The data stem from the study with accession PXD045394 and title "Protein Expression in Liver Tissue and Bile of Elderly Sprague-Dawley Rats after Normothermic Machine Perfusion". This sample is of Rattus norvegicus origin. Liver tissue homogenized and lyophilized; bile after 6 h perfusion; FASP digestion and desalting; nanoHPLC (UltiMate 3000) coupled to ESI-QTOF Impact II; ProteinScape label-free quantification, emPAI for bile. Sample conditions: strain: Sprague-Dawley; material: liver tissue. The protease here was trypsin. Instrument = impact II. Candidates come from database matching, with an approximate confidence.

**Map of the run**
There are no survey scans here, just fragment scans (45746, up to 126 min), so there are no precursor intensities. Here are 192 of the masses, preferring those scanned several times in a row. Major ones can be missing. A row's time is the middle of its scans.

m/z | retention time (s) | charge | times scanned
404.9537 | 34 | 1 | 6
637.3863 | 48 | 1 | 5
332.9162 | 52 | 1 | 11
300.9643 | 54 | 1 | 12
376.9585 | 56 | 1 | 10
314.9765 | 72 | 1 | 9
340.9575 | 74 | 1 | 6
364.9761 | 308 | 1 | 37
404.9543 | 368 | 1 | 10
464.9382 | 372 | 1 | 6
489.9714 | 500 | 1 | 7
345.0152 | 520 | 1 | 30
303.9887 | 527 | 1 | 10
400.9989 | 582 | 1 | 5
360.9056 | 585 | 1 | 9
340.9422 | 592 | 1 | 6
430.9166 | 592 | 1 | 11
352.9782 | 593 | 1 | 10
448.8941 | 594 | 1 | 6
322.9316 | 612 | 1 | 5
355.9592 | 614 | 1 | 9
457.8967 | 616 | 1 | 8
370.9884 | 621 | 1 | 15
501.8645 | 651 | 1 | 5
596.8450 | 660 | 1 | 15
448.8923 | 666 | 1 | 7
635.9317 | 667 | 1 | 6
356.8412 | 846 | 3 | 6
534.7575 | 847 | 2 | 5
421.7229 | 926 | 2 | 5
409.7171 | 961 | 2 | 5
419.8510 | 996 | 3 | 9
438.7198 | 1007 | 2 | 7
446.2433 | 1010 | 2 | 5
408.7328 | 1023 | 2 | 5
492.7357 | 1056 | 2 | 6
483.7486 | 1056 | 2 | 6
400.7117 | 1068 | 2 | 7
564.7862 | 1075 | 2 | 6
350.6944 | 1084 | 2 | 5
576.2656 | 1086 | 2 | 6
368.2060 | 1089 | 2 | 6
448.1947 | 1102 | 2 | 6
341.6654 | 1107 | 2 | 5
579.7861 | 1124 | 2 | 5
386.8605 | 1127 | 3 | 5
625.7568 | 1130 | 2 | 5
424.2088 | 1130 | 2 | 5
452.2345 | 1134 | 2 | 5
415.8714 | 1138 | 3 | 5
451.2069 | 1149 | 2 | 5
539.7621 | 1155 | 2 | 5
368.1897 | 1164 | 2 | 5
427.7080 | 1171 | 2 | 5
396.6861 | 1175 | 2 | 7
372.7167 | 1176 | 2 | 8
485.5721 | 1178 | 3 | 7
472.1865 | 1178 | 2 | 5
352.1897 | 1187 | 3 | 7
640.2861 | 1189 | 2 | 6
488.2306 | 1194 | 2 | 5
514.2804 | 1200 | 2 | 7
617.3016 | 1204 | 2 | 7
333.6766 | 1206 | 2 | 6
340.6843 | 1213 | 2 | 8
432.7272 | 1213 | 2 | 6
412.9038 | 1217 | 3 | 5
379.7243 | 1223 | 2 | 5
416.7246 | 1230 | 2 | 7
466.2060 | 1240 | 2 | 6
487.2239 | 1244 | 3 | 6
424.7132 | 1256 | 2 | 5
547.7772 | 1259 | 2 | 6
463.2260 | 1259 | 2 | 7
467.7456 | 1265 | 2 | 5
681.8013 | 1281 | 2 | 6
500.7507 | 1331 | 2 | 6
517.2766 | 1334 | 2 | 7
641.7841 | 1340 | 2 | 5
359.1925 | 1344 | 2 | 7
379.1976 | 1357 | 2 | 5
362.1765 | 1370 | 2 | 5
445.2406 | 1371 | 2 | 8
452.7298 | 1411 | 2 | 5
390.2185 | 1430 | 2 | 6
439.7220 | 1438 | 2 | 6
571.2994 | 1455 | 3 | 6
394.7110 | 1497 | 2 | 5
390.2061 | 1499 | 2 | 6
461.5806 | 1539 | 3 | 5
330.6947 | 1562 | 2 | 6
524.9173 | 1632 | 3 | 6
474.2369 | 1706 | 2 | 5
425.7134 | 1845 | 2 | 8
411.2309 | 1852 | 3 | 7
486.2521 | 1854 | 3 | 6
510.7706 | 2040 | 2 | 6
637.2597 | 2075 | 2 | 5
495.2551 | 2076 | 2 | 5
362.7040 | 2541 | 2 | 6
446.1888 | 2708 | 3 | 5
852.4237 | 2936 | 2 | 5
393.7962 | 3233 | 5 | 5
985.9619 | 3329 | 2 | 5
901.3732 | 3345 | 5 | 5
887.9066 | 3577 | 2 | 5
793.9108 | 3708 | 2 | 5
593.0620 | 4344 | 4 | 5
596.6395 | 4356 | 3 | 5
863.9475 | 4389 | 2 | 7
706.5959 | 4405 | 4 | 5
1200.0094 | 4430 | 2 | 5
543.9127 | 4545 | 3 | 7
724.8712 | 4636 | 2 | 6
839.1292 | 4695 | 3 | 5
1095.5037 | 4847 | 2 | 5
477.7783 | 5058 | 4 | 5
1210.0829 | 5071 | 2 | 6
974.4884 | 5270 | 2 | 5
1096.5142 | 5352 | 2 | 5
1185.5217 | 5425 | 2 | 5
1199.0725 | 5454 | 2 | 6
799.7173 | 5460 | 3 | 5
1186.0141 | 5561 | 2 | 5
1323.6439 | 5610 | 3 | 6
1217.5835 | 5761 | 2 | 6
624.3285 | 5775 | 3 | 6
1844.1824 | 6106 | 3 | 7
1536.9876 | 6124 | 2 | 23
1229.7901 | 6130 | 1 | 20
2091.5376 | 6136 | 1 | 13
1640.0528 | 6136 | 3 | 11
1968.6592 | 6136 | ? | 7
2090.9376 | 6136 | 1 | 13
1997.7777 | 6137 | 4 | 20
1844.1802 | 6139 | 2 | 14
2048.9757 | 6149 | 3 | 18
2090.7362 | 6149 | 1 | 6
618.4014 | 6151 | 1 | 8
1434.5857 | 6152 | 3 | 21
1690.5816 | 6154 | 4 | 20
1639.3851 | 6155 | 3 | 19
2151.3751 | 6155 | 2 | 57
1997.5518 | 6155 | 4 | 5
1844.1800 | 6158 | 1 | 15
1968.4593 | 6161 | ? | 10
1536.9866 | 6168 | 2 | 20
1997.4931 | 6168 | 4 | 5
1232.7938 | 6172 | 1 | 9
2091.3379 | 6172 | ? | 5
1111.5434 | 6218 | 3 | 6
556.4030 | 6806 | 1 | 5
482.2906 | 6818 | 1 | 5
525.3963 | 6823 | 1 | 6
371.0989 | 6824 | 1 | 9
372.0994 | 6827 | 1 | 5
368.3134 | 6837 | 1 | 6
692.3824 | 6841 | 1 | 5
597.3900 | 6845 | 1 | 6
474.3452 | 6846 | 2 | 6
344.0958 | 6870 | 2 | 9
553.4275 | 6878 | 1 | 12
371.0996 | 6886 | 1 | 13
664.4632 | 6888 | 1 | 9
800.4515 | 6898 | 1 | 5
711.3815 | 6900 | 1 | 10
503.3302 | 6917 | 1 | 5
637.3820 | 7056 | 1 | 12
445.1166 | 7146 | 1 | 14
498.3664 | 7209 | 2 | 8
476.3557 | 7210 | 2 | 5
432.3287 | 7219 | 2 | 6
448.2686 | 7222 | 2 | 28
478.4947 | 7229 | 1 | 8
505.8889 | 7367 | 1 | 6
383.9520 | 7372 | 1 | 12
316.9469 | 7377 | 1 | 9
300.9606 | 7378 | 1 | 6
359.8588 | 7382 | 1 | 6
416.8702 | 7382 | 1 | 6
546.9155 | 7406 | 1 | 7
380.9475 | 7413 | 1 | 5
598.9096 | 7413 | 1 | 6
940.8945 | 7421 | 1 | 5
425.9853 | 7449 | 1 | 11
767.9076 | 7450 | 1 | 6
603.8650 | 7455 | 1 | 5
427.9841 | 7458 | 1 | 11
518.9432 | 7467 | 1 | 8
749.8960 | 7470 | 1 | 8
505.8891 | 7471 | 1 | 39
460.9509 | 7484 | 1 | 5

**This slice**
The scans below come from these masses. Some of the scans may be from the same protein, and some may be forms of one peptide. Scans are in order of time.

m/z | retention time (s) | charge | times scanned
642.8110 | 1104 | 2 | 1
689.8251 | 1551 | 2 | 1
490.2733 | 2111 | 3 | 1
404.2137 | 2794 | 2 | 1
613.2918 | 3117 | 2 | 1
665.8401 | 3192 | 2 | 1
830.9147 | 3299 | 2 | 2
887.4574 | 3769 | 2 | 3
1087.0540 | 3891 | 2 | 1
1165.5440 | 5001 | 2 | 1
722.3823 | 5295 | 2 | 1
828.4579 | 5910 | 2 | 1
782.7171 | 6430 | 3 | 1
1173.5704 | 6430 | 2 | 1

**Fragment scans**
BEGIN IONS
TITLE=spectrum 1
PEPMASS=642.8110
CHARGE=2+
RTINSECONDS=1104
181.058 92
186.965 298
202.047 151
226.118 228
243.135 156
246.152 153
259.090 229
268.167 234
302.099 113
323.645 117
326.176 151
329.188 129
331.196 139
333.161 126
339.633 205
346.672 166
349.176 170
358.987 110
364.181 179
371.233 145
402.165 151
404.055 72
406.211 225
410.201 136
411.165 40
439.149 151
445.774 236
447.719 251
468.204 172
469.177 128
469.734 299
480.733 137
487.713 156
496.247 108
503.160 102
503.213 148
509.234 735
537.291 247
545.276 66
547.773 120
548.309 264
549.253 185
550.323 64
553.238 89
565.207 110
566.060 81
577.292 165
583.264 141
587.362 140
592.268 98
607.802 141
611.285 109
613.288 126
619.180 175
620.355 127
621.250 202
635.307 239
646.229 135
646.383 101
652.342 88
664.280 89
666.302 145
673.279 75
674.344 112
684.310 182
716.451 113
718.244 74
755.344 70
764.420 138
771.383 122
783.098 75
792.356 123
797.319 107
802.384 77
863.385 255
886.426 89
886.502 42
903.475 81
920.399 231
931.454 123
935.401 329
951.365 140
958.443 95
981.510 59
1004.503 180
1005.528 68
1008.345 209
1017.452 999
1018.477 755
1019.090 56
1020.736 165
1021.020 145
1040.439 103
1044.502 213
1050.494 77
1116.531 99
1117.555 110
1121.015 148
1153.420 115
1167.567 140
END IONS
Interpreted peaks:
y2 +AR 246.152
y5 +SSE 549.253
y6 +N(deam) 664.280
y7 +Q 792.356
y8 +A 863.385
y9 +G 920.399
y10 +P 1017.452
y10²⁺ 509.234
y11 +V 1116.531
b3 +APV 268.167
y6-H2O²⁺ 323.645
Proposed peptide: APVPGAQN(deam)SSEAR
Confidence in the match: 98%

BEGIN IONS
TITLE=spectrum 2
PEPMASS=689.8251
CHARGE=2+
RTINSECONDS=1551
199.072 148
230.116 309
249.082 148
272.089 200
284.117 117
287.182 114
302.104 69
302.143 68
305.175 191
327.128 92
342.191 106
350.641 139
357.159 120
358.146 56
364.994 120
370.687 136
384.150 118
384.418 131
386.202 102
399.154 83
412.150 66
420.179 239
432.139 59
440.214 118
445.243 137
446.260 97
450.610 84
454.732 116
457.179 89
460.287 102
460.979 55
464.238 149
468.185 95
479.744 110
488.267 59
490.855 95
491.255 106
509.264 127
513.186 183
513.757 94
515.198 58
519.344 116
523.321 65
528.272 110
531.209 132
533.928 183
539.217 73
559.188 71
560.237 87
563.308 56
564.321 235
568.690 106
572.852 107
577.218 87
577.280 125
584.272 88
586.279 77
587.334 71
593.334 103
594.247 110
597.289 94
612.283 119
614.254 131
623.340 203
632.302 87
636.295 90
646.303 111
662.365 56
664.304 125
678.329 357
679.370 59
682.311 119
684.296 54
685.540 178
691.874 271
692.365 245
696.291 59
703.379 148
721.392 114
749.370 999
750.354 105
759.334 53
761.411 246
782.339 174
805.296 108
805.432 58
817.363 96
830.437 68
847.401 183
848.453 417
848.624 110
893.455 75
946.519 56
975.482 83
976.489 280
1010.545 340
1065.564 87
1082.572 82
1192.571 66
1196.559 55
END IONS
Interpreted peaks:
y4 464.238
y5 +V 563.308
y6 +D 678.329
y7 +A 749.370
y8 +V 848.453
y9 +Q 976.489
y11 +DT 1192.571
b3 +EGD 302.104
b5 +TQ 531.209
y8-H2O 830.437
y9-H2O²⁺ 479.744
b5-H2O 513.186
b7-NH3 684.296
Proposed peptide: EGDTQVADVTTSR
Confidence in the match: 99%

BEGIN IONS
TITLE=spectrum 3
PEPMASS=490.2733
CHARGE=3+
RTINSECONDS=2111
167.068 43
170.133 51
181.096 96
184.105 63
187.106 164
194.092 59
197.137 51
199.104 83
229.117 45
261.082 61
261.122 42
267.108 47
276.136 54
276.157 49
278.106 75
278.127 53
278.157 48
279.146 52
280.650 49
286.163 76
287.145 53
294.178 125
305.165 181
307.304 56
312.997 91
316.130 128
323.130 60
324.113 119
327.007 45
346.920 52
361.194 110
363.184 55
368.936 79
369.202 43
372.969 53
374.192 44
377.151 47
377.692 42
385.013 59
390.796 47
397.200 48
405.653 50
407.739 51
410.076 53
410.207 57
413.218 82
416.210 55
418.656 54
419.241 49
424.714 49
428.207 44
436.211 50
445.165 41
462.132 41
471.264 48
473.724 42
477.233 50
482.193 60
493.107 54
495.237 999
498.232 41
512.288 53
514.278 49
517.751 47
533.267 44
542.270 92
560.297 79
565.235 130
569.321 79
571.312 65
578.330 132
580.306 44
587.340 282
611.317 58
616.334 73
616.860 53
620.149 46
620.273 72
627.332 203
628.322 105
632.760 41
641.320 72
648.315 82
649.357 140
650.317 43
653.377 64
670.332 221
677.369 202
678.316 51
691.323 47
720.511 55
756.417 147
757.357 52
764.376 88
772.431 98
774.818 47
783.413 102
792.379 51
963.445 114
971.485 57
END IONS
Interpreted peaks:
y2 +EK 276.157
y5 +PTL 587.340
y5²⁺ 294.178
b3 +RQQ 413.218
b4 +E 542.270
b5 +Q 670.332
b6 +L 783.413
y5-H2O 569.321
a4 514.278
Proposed peptide: RQQEQLVPTLEK
Confidence in the match: 90%

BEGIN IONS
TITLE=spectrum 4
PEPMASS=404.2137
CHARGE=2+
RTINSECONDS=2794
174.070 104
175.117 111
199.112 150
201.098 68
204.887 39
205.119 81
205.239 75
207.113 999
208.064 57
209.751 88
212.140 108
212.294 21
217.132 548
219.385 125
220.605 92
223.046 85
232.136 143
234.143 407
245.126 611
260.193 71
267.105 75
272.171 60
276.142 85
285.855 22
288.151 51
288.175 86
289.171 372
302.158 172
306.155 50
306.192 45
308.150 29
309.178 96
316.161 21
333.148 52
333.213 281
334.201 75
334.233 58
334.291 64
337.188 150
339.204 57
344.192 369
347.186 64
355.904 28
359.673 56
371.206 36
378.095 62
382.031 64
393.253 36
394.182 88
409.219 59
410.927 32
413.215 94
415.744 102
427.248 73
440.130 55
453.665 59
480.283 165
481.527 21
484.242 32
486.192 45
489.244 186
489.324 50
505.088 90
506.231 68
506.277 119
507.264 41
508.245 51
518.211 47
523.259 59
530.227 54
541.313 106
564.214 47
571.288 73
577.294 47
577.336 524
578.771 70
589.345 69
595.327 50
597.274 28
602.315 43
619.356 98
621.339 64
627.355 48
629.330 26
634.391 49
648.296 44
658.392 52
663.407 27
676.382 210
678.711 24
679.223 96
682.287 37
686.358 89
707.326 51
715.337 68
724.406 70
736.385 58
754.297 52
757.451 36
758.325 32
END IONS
Interpreted peaks:
y1 +R 175.117
y2 +M 306.155
y4 +SL 506.277
y5 +L 619.356
y6 +G 676.382
b3 +MGL 302.158
y4-NH3 489.244
y4-NH3²⁺ 245.126
Proposed peptide: MGLSLMR
Confidence in the match: 55%

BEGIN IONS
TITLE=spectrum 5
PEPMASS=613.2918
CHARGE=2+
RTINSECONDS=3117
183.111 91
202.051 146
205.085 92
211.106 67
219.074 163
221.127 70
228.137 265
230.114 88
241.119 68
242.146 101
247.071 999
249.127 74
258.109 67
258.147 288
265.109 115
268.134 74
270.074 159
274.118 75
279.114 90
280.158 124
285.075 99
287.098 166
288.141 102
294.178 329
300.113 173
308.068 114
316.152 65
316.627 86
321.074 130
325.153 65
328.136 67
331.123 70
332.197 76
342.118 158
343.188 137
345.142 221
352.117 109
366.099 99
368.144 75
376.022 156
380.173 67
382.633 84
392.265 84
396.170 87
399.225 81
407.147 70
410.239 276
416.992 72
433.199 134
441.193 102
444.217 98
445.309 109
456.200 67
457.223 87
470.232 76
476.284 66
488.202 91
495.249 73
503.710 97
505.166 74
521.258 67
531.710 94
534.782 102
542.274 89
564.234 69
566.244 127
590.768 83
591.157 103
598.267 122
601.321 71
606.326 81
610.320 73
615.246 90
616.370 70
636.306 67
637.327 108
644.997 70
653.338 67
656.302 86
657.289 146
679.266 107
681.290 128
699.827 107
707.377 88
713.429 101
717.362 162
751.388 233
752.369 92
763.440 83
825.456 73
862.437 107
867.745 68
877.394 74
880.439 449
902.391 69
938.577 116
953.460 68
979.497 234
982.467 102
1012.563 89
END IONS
Interpreted peaks:
y2 +FK 294.178
y6 751.388
y7 +E 880.439
y8 +V 979.497
b2 +DM 247.071
a2 219.074
int(VEVE) 457.223
Proposed peptide: DMVEVETQFK
Confidence in the match: 90%

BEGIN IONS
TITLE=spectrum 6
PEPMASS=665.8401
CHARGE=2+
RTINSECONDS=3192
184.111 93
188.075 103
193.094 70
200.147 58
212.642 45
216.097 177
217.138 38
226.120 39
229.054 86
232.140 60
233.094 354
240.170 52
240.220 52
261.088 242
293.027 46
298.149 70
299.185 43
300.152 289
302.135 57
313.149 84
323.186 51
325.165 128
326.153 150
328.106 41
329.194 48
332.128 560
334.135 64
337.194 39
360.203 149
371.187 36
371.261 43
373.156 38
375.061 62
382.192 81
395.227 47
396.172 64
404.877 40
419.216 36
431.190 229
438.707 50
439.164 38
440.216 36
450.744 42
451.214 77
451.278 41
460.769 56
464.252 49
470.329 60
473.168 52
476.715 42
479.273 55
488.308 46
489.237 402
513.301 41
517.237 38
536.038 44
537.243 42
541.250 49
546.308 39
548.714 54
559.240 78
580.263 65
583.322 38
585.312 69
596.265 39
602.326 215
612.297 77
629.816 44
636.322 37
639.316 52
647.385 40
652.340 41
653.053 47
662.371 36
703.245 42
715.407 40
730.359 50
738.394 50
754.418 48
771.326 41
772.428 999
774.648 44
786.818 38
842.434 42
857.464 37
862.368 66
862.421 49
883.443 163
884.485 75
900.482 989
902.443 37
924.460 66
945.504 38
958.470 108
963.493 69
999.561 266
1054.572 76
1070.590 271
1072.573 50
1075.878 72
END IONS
Interpreted peaks:
y2 +GR 232.140
y3 +Q 360.203
y4 +E 489.237
y5 +L 602.326
y6 +L 715.407
y7 +G 772.428
y8 +Q 900.482
y8²⁺ 450.744
y9 +V 999.561
y10 +A 1070.590
b2 +ME 261.088
b3 +A 332.128
b4 +V 431.190
b8 842.434
y7-H2O 754.418
b5-H2O 541.250
a2 233.094
int(EAV) 300.152
Proposed peptide: MEAVQGLLEQGR
Confidence in the match: 99%

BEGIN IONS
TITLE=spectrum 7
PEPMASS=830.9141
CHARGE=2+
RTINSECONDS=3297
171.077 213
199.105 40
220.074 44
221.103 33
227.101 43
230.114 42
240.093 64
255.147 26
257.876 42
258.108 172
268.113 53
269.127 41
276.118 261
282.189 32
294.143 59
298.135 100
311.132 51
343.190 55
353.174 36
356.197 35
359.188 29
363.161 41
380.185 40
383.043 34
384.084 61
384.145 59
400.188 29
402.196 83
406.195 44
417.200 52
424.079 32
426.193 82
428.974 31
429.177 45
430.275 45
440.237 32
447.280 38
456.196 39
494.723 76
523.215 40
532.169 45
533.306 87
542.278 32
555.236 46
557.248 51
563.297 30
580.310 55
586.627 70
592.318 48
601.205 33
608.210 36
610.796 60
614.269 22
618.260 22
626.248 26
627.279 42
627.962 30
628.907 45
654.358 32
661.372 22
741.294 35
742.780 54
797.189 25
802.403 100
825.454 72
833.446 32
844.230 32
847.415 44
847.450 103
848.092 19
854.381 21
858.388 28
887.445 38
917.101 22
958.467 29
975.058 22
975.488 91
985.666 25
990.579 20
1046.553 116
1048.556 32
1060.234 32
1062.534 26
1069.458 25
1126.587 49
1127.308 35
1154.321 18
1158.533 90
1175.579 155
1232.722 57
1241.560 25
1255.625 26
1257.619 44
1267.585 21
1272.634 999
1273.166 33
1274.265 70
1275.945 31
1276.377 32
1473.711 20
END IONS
Interpreted peaks:
y5 533.306
y6 +Q 661.372
y7 +W 847.450
y8 +Q 975.488
y9 +A 1046.553
y10 +E 1175.579
y11 +P 1272.634
b3 +STS 276.118
y8-NH3 958.467
y10-NH3 1158.533
y11-NH3 1255.625
b2-H2O 171.077
b3-H2O 258.108
Proposed peptide: STSIPEAQWQSSLAR
Confidence in the match: 99%

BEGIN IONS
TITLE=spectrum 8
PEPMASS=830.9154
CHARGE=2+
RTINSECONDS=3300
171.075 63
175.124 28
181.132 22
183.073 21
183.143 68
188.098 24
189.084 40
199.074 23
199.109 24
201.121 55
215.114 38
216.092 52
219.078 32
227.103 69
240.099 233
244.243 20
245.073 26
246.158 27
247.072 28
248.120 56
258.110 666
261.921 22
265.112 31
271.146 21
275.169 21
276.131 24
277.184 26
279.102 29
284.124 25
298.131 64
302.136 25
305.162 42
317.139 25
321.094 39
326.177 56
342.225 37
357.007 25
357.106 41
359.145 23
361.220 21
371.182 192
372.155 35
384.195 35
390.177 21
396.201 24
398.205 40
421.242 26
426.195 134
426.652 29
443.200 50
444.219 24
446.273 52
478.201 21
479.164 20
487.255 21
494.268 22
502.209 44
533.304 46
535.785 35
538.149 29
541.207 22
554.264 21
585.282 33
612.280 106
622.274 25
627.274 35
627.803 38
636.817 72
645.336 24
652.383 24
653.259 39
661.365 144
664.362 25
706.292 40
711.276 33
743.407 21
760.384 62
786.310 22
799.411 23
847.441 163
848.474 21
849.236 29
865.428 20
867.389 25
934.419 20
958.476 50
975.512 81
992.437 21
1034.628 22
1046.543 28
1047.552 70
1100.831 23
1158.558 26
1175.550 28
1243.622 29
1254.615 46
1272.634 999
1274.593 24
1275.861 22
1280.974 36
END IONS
The same precursor as scan 7 and at about the same time. The peaks in common include scan 7's y5, y6, y7, y9 and y11.
Interpreted peaks:
y2 +AR 246.158
y4 +SL 446.273
y5 +S 533.304
y6 +Q 661.365
y7 +W 847.441
y8 +Q 975.512
y9 +A 1046.543
y11 +PE 1272.634
y11²⁺ 636.817
b2 +ST 189.084
y8-NH3 958.476
y10-NH3 1158.558
y11-H2O 1254.615
y11-H2O²⁺ 627.803
b2-H2O 171.075
b3-H2O 258.110
a3 248.120
int(PE-CO) 199.109
int(PE) 227.103
int(PEAQW) 612.280
Proposed peptide: STSIPEAQWQSSLAR
Confidence in the match: 99%

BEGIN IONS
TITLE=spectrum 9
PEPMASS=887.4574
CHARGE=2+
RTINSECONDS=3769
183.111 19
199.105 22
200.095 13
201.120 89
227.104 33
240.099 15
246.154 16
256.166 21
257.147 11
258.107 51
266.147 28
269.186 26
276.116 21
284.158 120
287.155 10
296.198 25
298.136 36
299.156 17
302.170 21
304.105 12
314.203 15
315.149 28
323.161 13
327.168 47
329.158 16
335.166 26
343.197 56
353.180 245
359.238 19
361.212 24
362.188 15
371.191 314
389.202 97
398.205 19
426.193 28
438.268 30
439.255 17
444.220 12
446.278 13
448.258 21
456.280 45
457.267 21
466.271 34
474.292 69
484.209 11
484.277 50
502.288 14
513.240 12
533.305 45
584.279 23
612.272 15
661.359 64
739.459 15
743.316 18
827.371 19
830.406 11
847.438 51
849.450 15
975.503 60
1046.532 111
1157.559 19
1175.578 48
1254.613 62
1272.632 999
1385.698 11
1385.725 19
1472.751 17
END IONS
Compared with scan 8, the neutral mass is about 113.08 Da heavier. The peaks in common include scan 8's y2, y4, y5, y6, y7, y8, y9 and y11. Moved by the same mass: that scan's b2 to 302.170 (b3 here).
Interpreted peaks:
y2 +AR 246.154
y3 +L 359.238
y4 +S 446.278
y5 +S 533.305
y6 +Q 661.359
y7 +W 847.438
y8 +Q 975.503
y9 +A 1046.532
y10 +E 1175.578
y11 +P 1272.632
y12 +I 1385.725
y13 +S 1472.751
b2 +LS 201.120
b3 +T 302.170
b4 +S 389.202
b5 +I 502.288
y7-NH3 830.406
y10-H2O 1157.559
y11-H2O 1254.613
b2-H2O 183.111
b3-H2O 284.158
b4-H2O 371.191
b5-H2O 484.277
a5 474.292
int(PE) 227.104
int(PEA) 298.136
Proposed peptide: LSTSIPEAQWQSSLAR
Confidence in the match: 99%

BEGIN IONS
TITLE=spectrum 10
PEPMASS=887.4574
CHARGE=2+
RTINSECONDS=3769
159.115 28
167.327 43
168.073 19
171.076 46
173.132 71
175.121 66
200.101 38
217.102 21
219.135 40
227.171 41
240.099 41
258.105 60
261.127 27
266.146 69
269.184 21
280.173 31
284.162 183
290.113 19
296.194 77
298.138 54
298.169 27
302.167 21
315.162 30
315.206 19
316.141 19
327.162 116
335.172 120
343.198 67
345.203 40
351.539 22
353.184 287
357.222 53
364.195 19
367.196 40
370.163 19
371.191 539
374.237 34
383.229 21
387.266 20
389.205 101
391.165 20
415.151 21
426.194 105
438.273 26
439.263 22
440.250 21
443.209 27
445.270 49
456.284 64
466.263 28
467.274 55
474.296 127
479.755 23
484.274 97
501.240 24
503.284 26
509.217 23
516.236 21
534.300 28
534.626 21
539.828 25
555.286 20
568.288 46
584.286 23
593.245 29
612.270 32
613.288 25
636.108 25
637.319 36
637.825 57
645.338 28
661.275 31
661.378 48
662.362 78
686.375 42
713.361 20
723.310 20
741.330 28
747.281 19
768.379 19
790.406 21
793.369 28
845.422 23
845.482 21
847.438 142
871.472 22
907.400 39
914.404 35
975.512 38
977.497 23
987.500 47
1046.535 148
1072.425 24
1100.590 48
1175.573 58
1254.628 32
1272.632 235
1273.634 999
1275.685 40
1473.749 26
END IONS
Same precursor as scan 9 and at about the same time. The peaks in common include scan 9's b3, b4, y7, y8, y9, y10 and y11.
Interpreted peaks:
y1 +R 175.121
y7 847.438
y8 +Q 975.512
y9 +A 1046.535
y10 +E 1175.573
y11 +P 1272.632
b3 +LST 302.167
b4 +S 389.205
y11-H2O 1254.628
b3-H2O 284.162
b4-H2O 371.191
b5-H2O 484.274
a2 173.132
int(PEA) 298.138
Proposed peptide: LSTSIPEAQWQSSLAR
Confidence in the match: 99%

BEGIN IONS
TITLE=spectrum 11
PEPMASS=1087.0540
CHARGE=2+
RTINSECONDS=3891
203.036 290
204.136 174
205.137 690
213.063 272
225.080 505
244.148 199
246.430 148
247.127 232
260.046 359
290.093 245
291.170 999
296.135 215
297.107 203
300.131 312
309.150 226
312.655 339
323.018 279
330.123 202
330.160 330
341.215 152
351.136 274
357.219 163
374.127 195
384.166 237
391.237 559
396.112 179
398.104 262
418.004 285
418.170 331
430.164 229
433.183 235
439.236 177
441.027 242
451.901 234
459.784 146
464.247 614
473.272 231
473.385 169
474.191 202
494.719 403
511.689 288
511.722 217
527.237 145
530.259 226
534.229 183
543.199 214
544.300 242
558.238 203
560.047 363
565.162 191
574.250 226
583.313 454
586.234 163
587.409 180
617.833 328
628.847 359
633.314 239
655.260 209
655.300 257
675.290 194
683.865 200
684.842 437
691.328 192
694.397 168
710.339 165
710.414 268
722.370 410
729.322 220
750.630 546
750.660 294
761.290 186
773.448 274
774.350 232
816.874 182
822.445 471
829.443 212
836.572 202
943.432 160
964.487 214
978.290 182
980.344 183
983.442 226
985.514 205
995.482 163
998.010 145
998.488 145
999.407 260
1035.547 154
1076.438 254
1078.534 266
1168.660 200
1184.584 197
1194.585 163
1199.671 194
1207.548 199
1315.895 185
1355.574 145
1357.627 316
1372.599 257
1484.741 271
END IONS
Interpreted peaks:
y2 +GK 204.136
y3 +S 291.170
b7 722.370
b9 +FE 998.488
b11 +VS 1184.584
b19²⁺ 985.514
y11-NH3²⁺ 530.259
precursor-NH3²⁺ 1078.534
Proposed peptide: LLEASHAFEVSDSGNLIVSGK
Confidence in the match: 45%
Other contenders: PDRMMVQLTLASERGSPQR picked at isotope +1 [15%]
Different peptides fit this precursor.

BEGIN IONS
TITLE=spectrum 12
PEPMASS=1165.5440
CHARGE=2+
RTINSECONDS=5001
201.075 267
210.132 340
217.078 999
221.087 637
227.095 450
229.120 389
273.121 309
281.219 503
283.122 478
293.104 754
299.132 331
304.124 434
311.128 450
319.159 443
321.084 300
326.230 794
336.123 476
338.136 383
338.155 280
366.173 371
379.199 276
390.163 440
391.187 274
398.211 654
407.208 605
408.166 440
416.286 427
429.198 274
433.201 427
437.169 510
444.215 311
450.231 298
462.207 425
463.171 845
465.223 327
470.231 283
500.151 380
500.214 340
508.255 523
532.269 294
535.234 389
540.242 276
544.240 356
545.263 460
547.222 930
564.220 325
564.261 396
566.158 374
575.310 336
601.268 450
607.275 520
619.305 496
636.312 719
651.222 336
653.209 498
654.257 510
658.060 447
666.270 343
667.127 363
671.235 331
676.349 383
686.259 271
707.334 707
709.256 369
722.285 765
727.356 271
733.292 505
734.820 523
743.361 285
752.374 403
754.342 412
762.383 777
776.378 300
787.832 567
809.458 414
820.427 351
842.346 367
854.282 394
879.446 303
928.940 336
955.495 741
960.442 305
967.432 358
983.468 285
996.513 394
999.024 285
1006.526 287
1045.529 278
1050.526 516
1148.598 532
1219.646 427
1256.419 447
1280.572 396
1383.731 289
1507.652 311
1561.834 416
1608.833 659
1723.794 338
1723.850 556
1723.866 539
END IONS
Interpreted peaks:
y3 +TMR 407.208
y4 +T 508.255
y5 +Q 636.312
y7 +LA 820.427
y10 +VTQ 1148.598
y11 +A 1219.646
y14 +PEY 1608.833
y15 +D 1723.850
b6 607.275
b7 +D 722.285
b3-H2O 304.124
Proposed peptide: ASYGVEDPEYAVTQLAQTTMR
Confidence in the match: 90%

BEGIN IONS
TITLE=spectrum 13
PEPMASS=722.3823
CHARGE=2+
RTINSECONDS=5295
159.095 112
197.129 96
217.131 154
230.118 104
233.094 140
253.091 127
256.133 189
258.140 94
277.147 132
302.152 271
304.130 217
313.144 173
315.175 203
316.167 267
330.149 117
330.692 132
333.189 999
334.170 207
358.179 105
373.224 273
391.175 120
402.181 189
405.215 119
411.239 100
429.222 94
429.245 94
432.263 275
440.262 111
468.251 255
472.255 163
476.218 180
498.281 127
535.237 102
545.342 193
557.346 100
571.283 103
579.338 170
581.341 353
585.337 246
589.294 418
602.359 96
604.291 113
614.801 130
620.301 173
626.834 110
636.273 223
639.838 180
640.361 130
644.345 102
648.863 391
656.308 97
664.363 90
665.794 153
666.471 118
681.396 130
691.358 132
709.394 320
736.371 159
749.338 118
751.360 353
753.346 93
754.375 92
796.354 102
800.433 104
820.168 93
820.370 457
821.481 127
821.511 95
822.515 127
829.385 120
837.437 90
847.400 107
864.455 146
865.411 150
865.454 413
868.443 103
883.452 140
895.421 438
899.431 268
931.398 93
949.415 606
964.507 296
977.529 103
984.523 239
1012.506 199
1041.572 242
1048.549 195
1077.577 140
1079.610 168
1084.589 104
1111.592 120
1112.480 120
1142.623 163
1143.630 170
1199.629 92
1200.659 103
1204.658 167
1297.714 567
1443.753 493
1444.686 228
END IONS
Interpreted peaks:
y2 +WK 333.189
y3 +V 432.263
y4 +L 545.342
y6 +LY 821.481
y8 +GY 1041.572
y9 +T 1142.623
y10 +G 1199.629
y11²⁺ +P 648.863
b3 +FPG 302.152
b7 736.371
b8 +Y 899.431
b9 +L 1012.506
b10 +V 1111.592
y2-NH3 316.167
y11-H2O²⁺ 639.838
a2 217.131
a9 984.523
int(PGTGYL) 589.294
W immonium 159.095
y9 M+1 1143.630
Proposed peptide: FPGTGYLYLVWK
Confidence in the match: 99%

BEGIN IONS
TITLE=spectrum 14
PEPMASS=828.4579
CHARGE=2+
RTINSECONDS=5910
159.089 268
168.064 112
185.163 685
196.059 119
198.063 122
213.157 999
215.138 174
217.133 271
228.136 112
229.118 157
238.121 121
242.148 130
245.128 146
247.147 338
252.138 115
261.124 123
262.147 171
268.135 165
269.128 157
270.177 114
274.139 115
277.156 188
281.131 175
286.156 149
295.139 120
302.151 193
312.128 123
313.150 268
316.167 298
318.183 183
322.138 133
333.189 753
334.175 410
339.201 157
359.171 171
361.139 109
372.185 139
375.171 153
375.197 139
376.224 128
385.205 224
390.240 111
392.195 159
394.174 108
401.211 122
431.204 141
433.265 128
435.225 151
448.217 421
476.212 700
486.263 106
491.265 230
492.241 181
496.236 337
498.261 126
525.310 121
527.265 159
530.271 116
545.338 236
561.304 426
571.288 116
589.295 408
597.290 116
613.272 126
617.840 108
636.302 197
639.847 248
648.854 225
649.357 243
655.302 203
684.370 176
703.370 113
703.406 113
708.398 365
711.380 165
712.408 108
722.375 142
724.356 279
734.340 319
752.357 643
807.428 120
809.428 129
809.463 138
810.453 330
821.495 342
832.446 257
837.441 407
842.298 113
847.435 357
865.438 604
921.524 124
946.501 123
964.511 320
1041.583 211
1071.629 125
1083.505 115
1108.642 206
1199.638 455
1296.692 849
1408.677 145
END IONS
Compared with scan 13, the neutral mass is about 212.15 Da heavier. Recurring here: scan 13's y2, y4, y6, y8, y10 and y11²⁺.
Interpreted peaks:
y2 +WK 333.189
y4 +LV 545.338
y5 +Y 708.398
y6 +L 821.495
y8 +GY 1041.583
y10 +GT 1199.638
y11 +P 1296.692
y11²⁺ 648.854
y12²⁺ +F 722.375
b2 +VL 213.157
y2-NH3 316.167
y11-H2O²⁺ 639.847
a2 185.163
int(PGTG) 313.150
int(TGY) 322.138
int(GYL) 334.175
int(PGTGY) 476.212
int(PGTGYL) 589.295
W immonium 159.089
y11²⁺ M+1 649.357
Proposed peptide: VLFPGTGYLYLVWK
Confidence in the match: 99%

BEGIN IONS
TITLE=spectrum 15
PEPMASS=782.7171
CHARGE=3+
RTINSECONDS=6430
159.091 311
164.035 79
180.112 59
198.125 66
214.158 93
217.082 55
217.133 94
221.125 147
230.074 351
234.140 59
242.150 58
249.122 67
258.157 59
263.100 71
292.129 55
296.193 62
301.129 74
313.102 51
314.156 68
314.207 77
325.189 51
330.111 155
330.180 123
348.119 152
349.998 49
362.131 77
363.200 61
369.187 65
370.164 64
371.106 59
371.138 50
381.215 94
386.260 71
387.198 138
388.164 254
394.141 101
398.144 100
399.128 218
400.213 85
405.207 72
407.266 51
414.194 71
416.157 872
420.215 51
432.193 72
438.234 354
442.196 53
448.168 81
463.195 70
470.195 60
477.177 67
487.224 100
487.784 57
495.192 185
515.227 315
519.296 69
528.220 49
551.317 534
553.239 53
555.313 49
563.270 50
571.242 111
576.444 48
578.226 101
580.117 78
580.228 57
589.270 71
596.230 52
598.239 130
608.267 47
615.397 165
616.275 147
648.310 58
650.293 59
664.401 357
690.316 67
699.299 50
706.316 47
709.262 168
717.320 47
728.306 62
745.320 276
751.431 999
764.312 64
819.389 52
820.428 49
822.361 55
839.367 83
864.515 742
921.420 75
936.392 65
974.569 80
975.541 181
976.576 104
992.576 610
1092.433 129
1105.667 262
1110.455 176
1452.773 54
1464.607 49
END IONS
Interpreted peaks:
y2 +SK 234.140
y3 +F 381.215
y4 +G 438.234
y5 +L 551.317
y6 +I 664.401
y7 +S 751.431
y8 +I 864.515
y9 +Q 992.576
y10 +L 1105.667
y13 +DTM 1452.773
b2 +DN 230.074
b3 +W 416.157
b4 +V 515.227
b5 +T 616.275
b9 1110.455
y3-H2O 363.200
y9-H2O 974.569
y9-NH3 975.541
y9-H2O²⁺ 487.784
b3-H2O 398.144
b3-NH3 399.128
b6-H2O 745.320
b9-H2O 1092.433
b12-H2O 1464.607
a3 388.164
int(DT) 217.082
int(LQ) 242.150
int(TF) 249.122
int(GFS) 292.129
int(NW) 301.129
int(ISI) 314.207
int(MDT-H2O) 330.111
int(MDT) 348.119
int(FMD) 394.141
int(TFMD) 495.192
W immonium 159.091
Proposed peptide: DNWVTFMDTMLQISILGFSK
Confidence in the match: 99%

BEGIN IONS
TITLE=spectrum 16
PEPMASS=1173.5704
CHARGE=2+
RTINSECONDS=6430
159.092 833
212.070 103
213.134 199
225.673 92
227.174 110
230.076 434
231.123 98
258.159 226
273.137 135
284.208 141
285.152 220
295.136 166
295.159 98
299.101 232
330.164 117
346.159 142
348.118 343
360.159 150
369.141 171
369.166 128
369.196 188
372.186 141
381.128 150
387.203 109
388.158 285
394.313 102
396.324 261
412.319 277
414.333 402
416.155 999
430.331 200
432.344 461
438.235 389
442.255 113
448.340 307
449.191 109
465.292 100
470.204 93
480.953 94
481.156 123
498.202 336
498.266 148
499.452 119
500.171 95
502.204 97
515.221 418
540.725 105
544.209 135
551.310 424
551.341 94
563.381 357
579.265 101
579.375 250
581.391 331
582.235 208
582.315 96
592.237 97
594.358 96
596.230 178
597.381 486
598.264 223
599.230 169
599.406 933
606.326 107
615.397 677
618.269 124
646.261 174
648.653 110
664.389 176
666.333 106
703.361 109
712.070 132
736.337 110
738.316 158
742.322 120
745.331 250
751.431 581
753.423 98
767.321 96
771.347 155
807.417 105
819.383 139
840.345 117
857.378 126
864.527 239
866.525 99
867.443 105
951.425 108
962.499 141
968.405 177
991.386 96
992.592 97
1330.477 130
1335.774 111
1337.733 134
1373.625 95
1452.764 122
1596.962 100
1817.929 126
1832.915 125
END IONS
Same neutral mass as scan 15, in a different charge state and at about the same time. Recurring here: scan 15's b4, y4, y5, y6, y7, y8, y9 and y13.
Interpreted peaks:
y4 438.235
y5 +L 551.310
y6 +I 664.389
y7 +S 751.431
y8 +I 864.527
y9 +Q 992.592
y12 +TML 1337.733
y13 +D 1452.764
b2 +DN 230.076
b3 +W 416.155
b4 +V 515.221
b2-H2O 212.070
b4-NH3 498.202
b5-H2O 598.264
b6-H2O 745.331
b8-H2O 991.386
a3 388.158
int(MDT) 348.118
int(WVT) 387.203
W immonium 159.092
Proposed peptide: DNWVTFMDTMLQISILGFSK
Confidence in the match: 99%

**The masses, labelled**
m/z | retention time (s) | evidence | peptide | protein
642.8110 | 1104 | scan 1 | APVPGAQN(deam)SSEAR | Stoml2
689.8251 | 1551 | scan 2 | EGDTQVADVTTSR | Fasn
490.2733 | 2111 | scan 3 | RQQEQLVPTLEK | Fasn
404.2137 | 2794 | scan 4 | MGLSLMR (uncertain) | Fasn, if the peptide is right
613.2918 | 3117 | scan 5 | DMVEVETQFK | Erap1
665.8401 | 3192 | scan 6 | MEAVQGLLEQGR | Fasn
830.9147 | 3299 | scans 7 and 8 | STSIPEAQWQSSLAR | Fasn
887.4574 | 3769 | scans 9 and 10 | LSTSIPEAQWQSSLAR | Fasn
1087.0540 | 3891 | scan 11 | LLEASHAFEVSDSGNLIVSGK (only a guess) | Fasn, if the peptide is right
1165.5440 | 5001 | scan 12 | ASYGVEDPEYAVTQLAQTTMR | Stoml2
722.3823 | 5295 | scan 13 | FPGTGYLYLVWK | Fasn
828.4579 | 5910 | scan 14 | VLFPGTGYLYLVWK | Fasn
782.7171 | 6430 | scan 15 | DNWVTFMDTMLQISILGFSK | Fasn
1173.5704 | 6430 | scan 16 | DNWVTFMDTMLQISILGFSK | Fasn

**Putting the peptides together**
- Scans 1 and 12: 2 peptides of Stomatin-like protein 2, mitochondrial (Stoml2, Q4FZT0). These scans cover residues 115-135 and 322-334 of its 353 residues.
- Scans 2, 3, 6, 7, 8, 9, 10, 13, 14, 15 and 16: 8 peptides of Fatty acid synthase (Fasn, P12785). These scans cover residues 431-442, 713-728, 884-897, 1025-1044, 1071-1083 and 1106-1117 of its 2505 residues. Scans 4 and 11 may belong here too.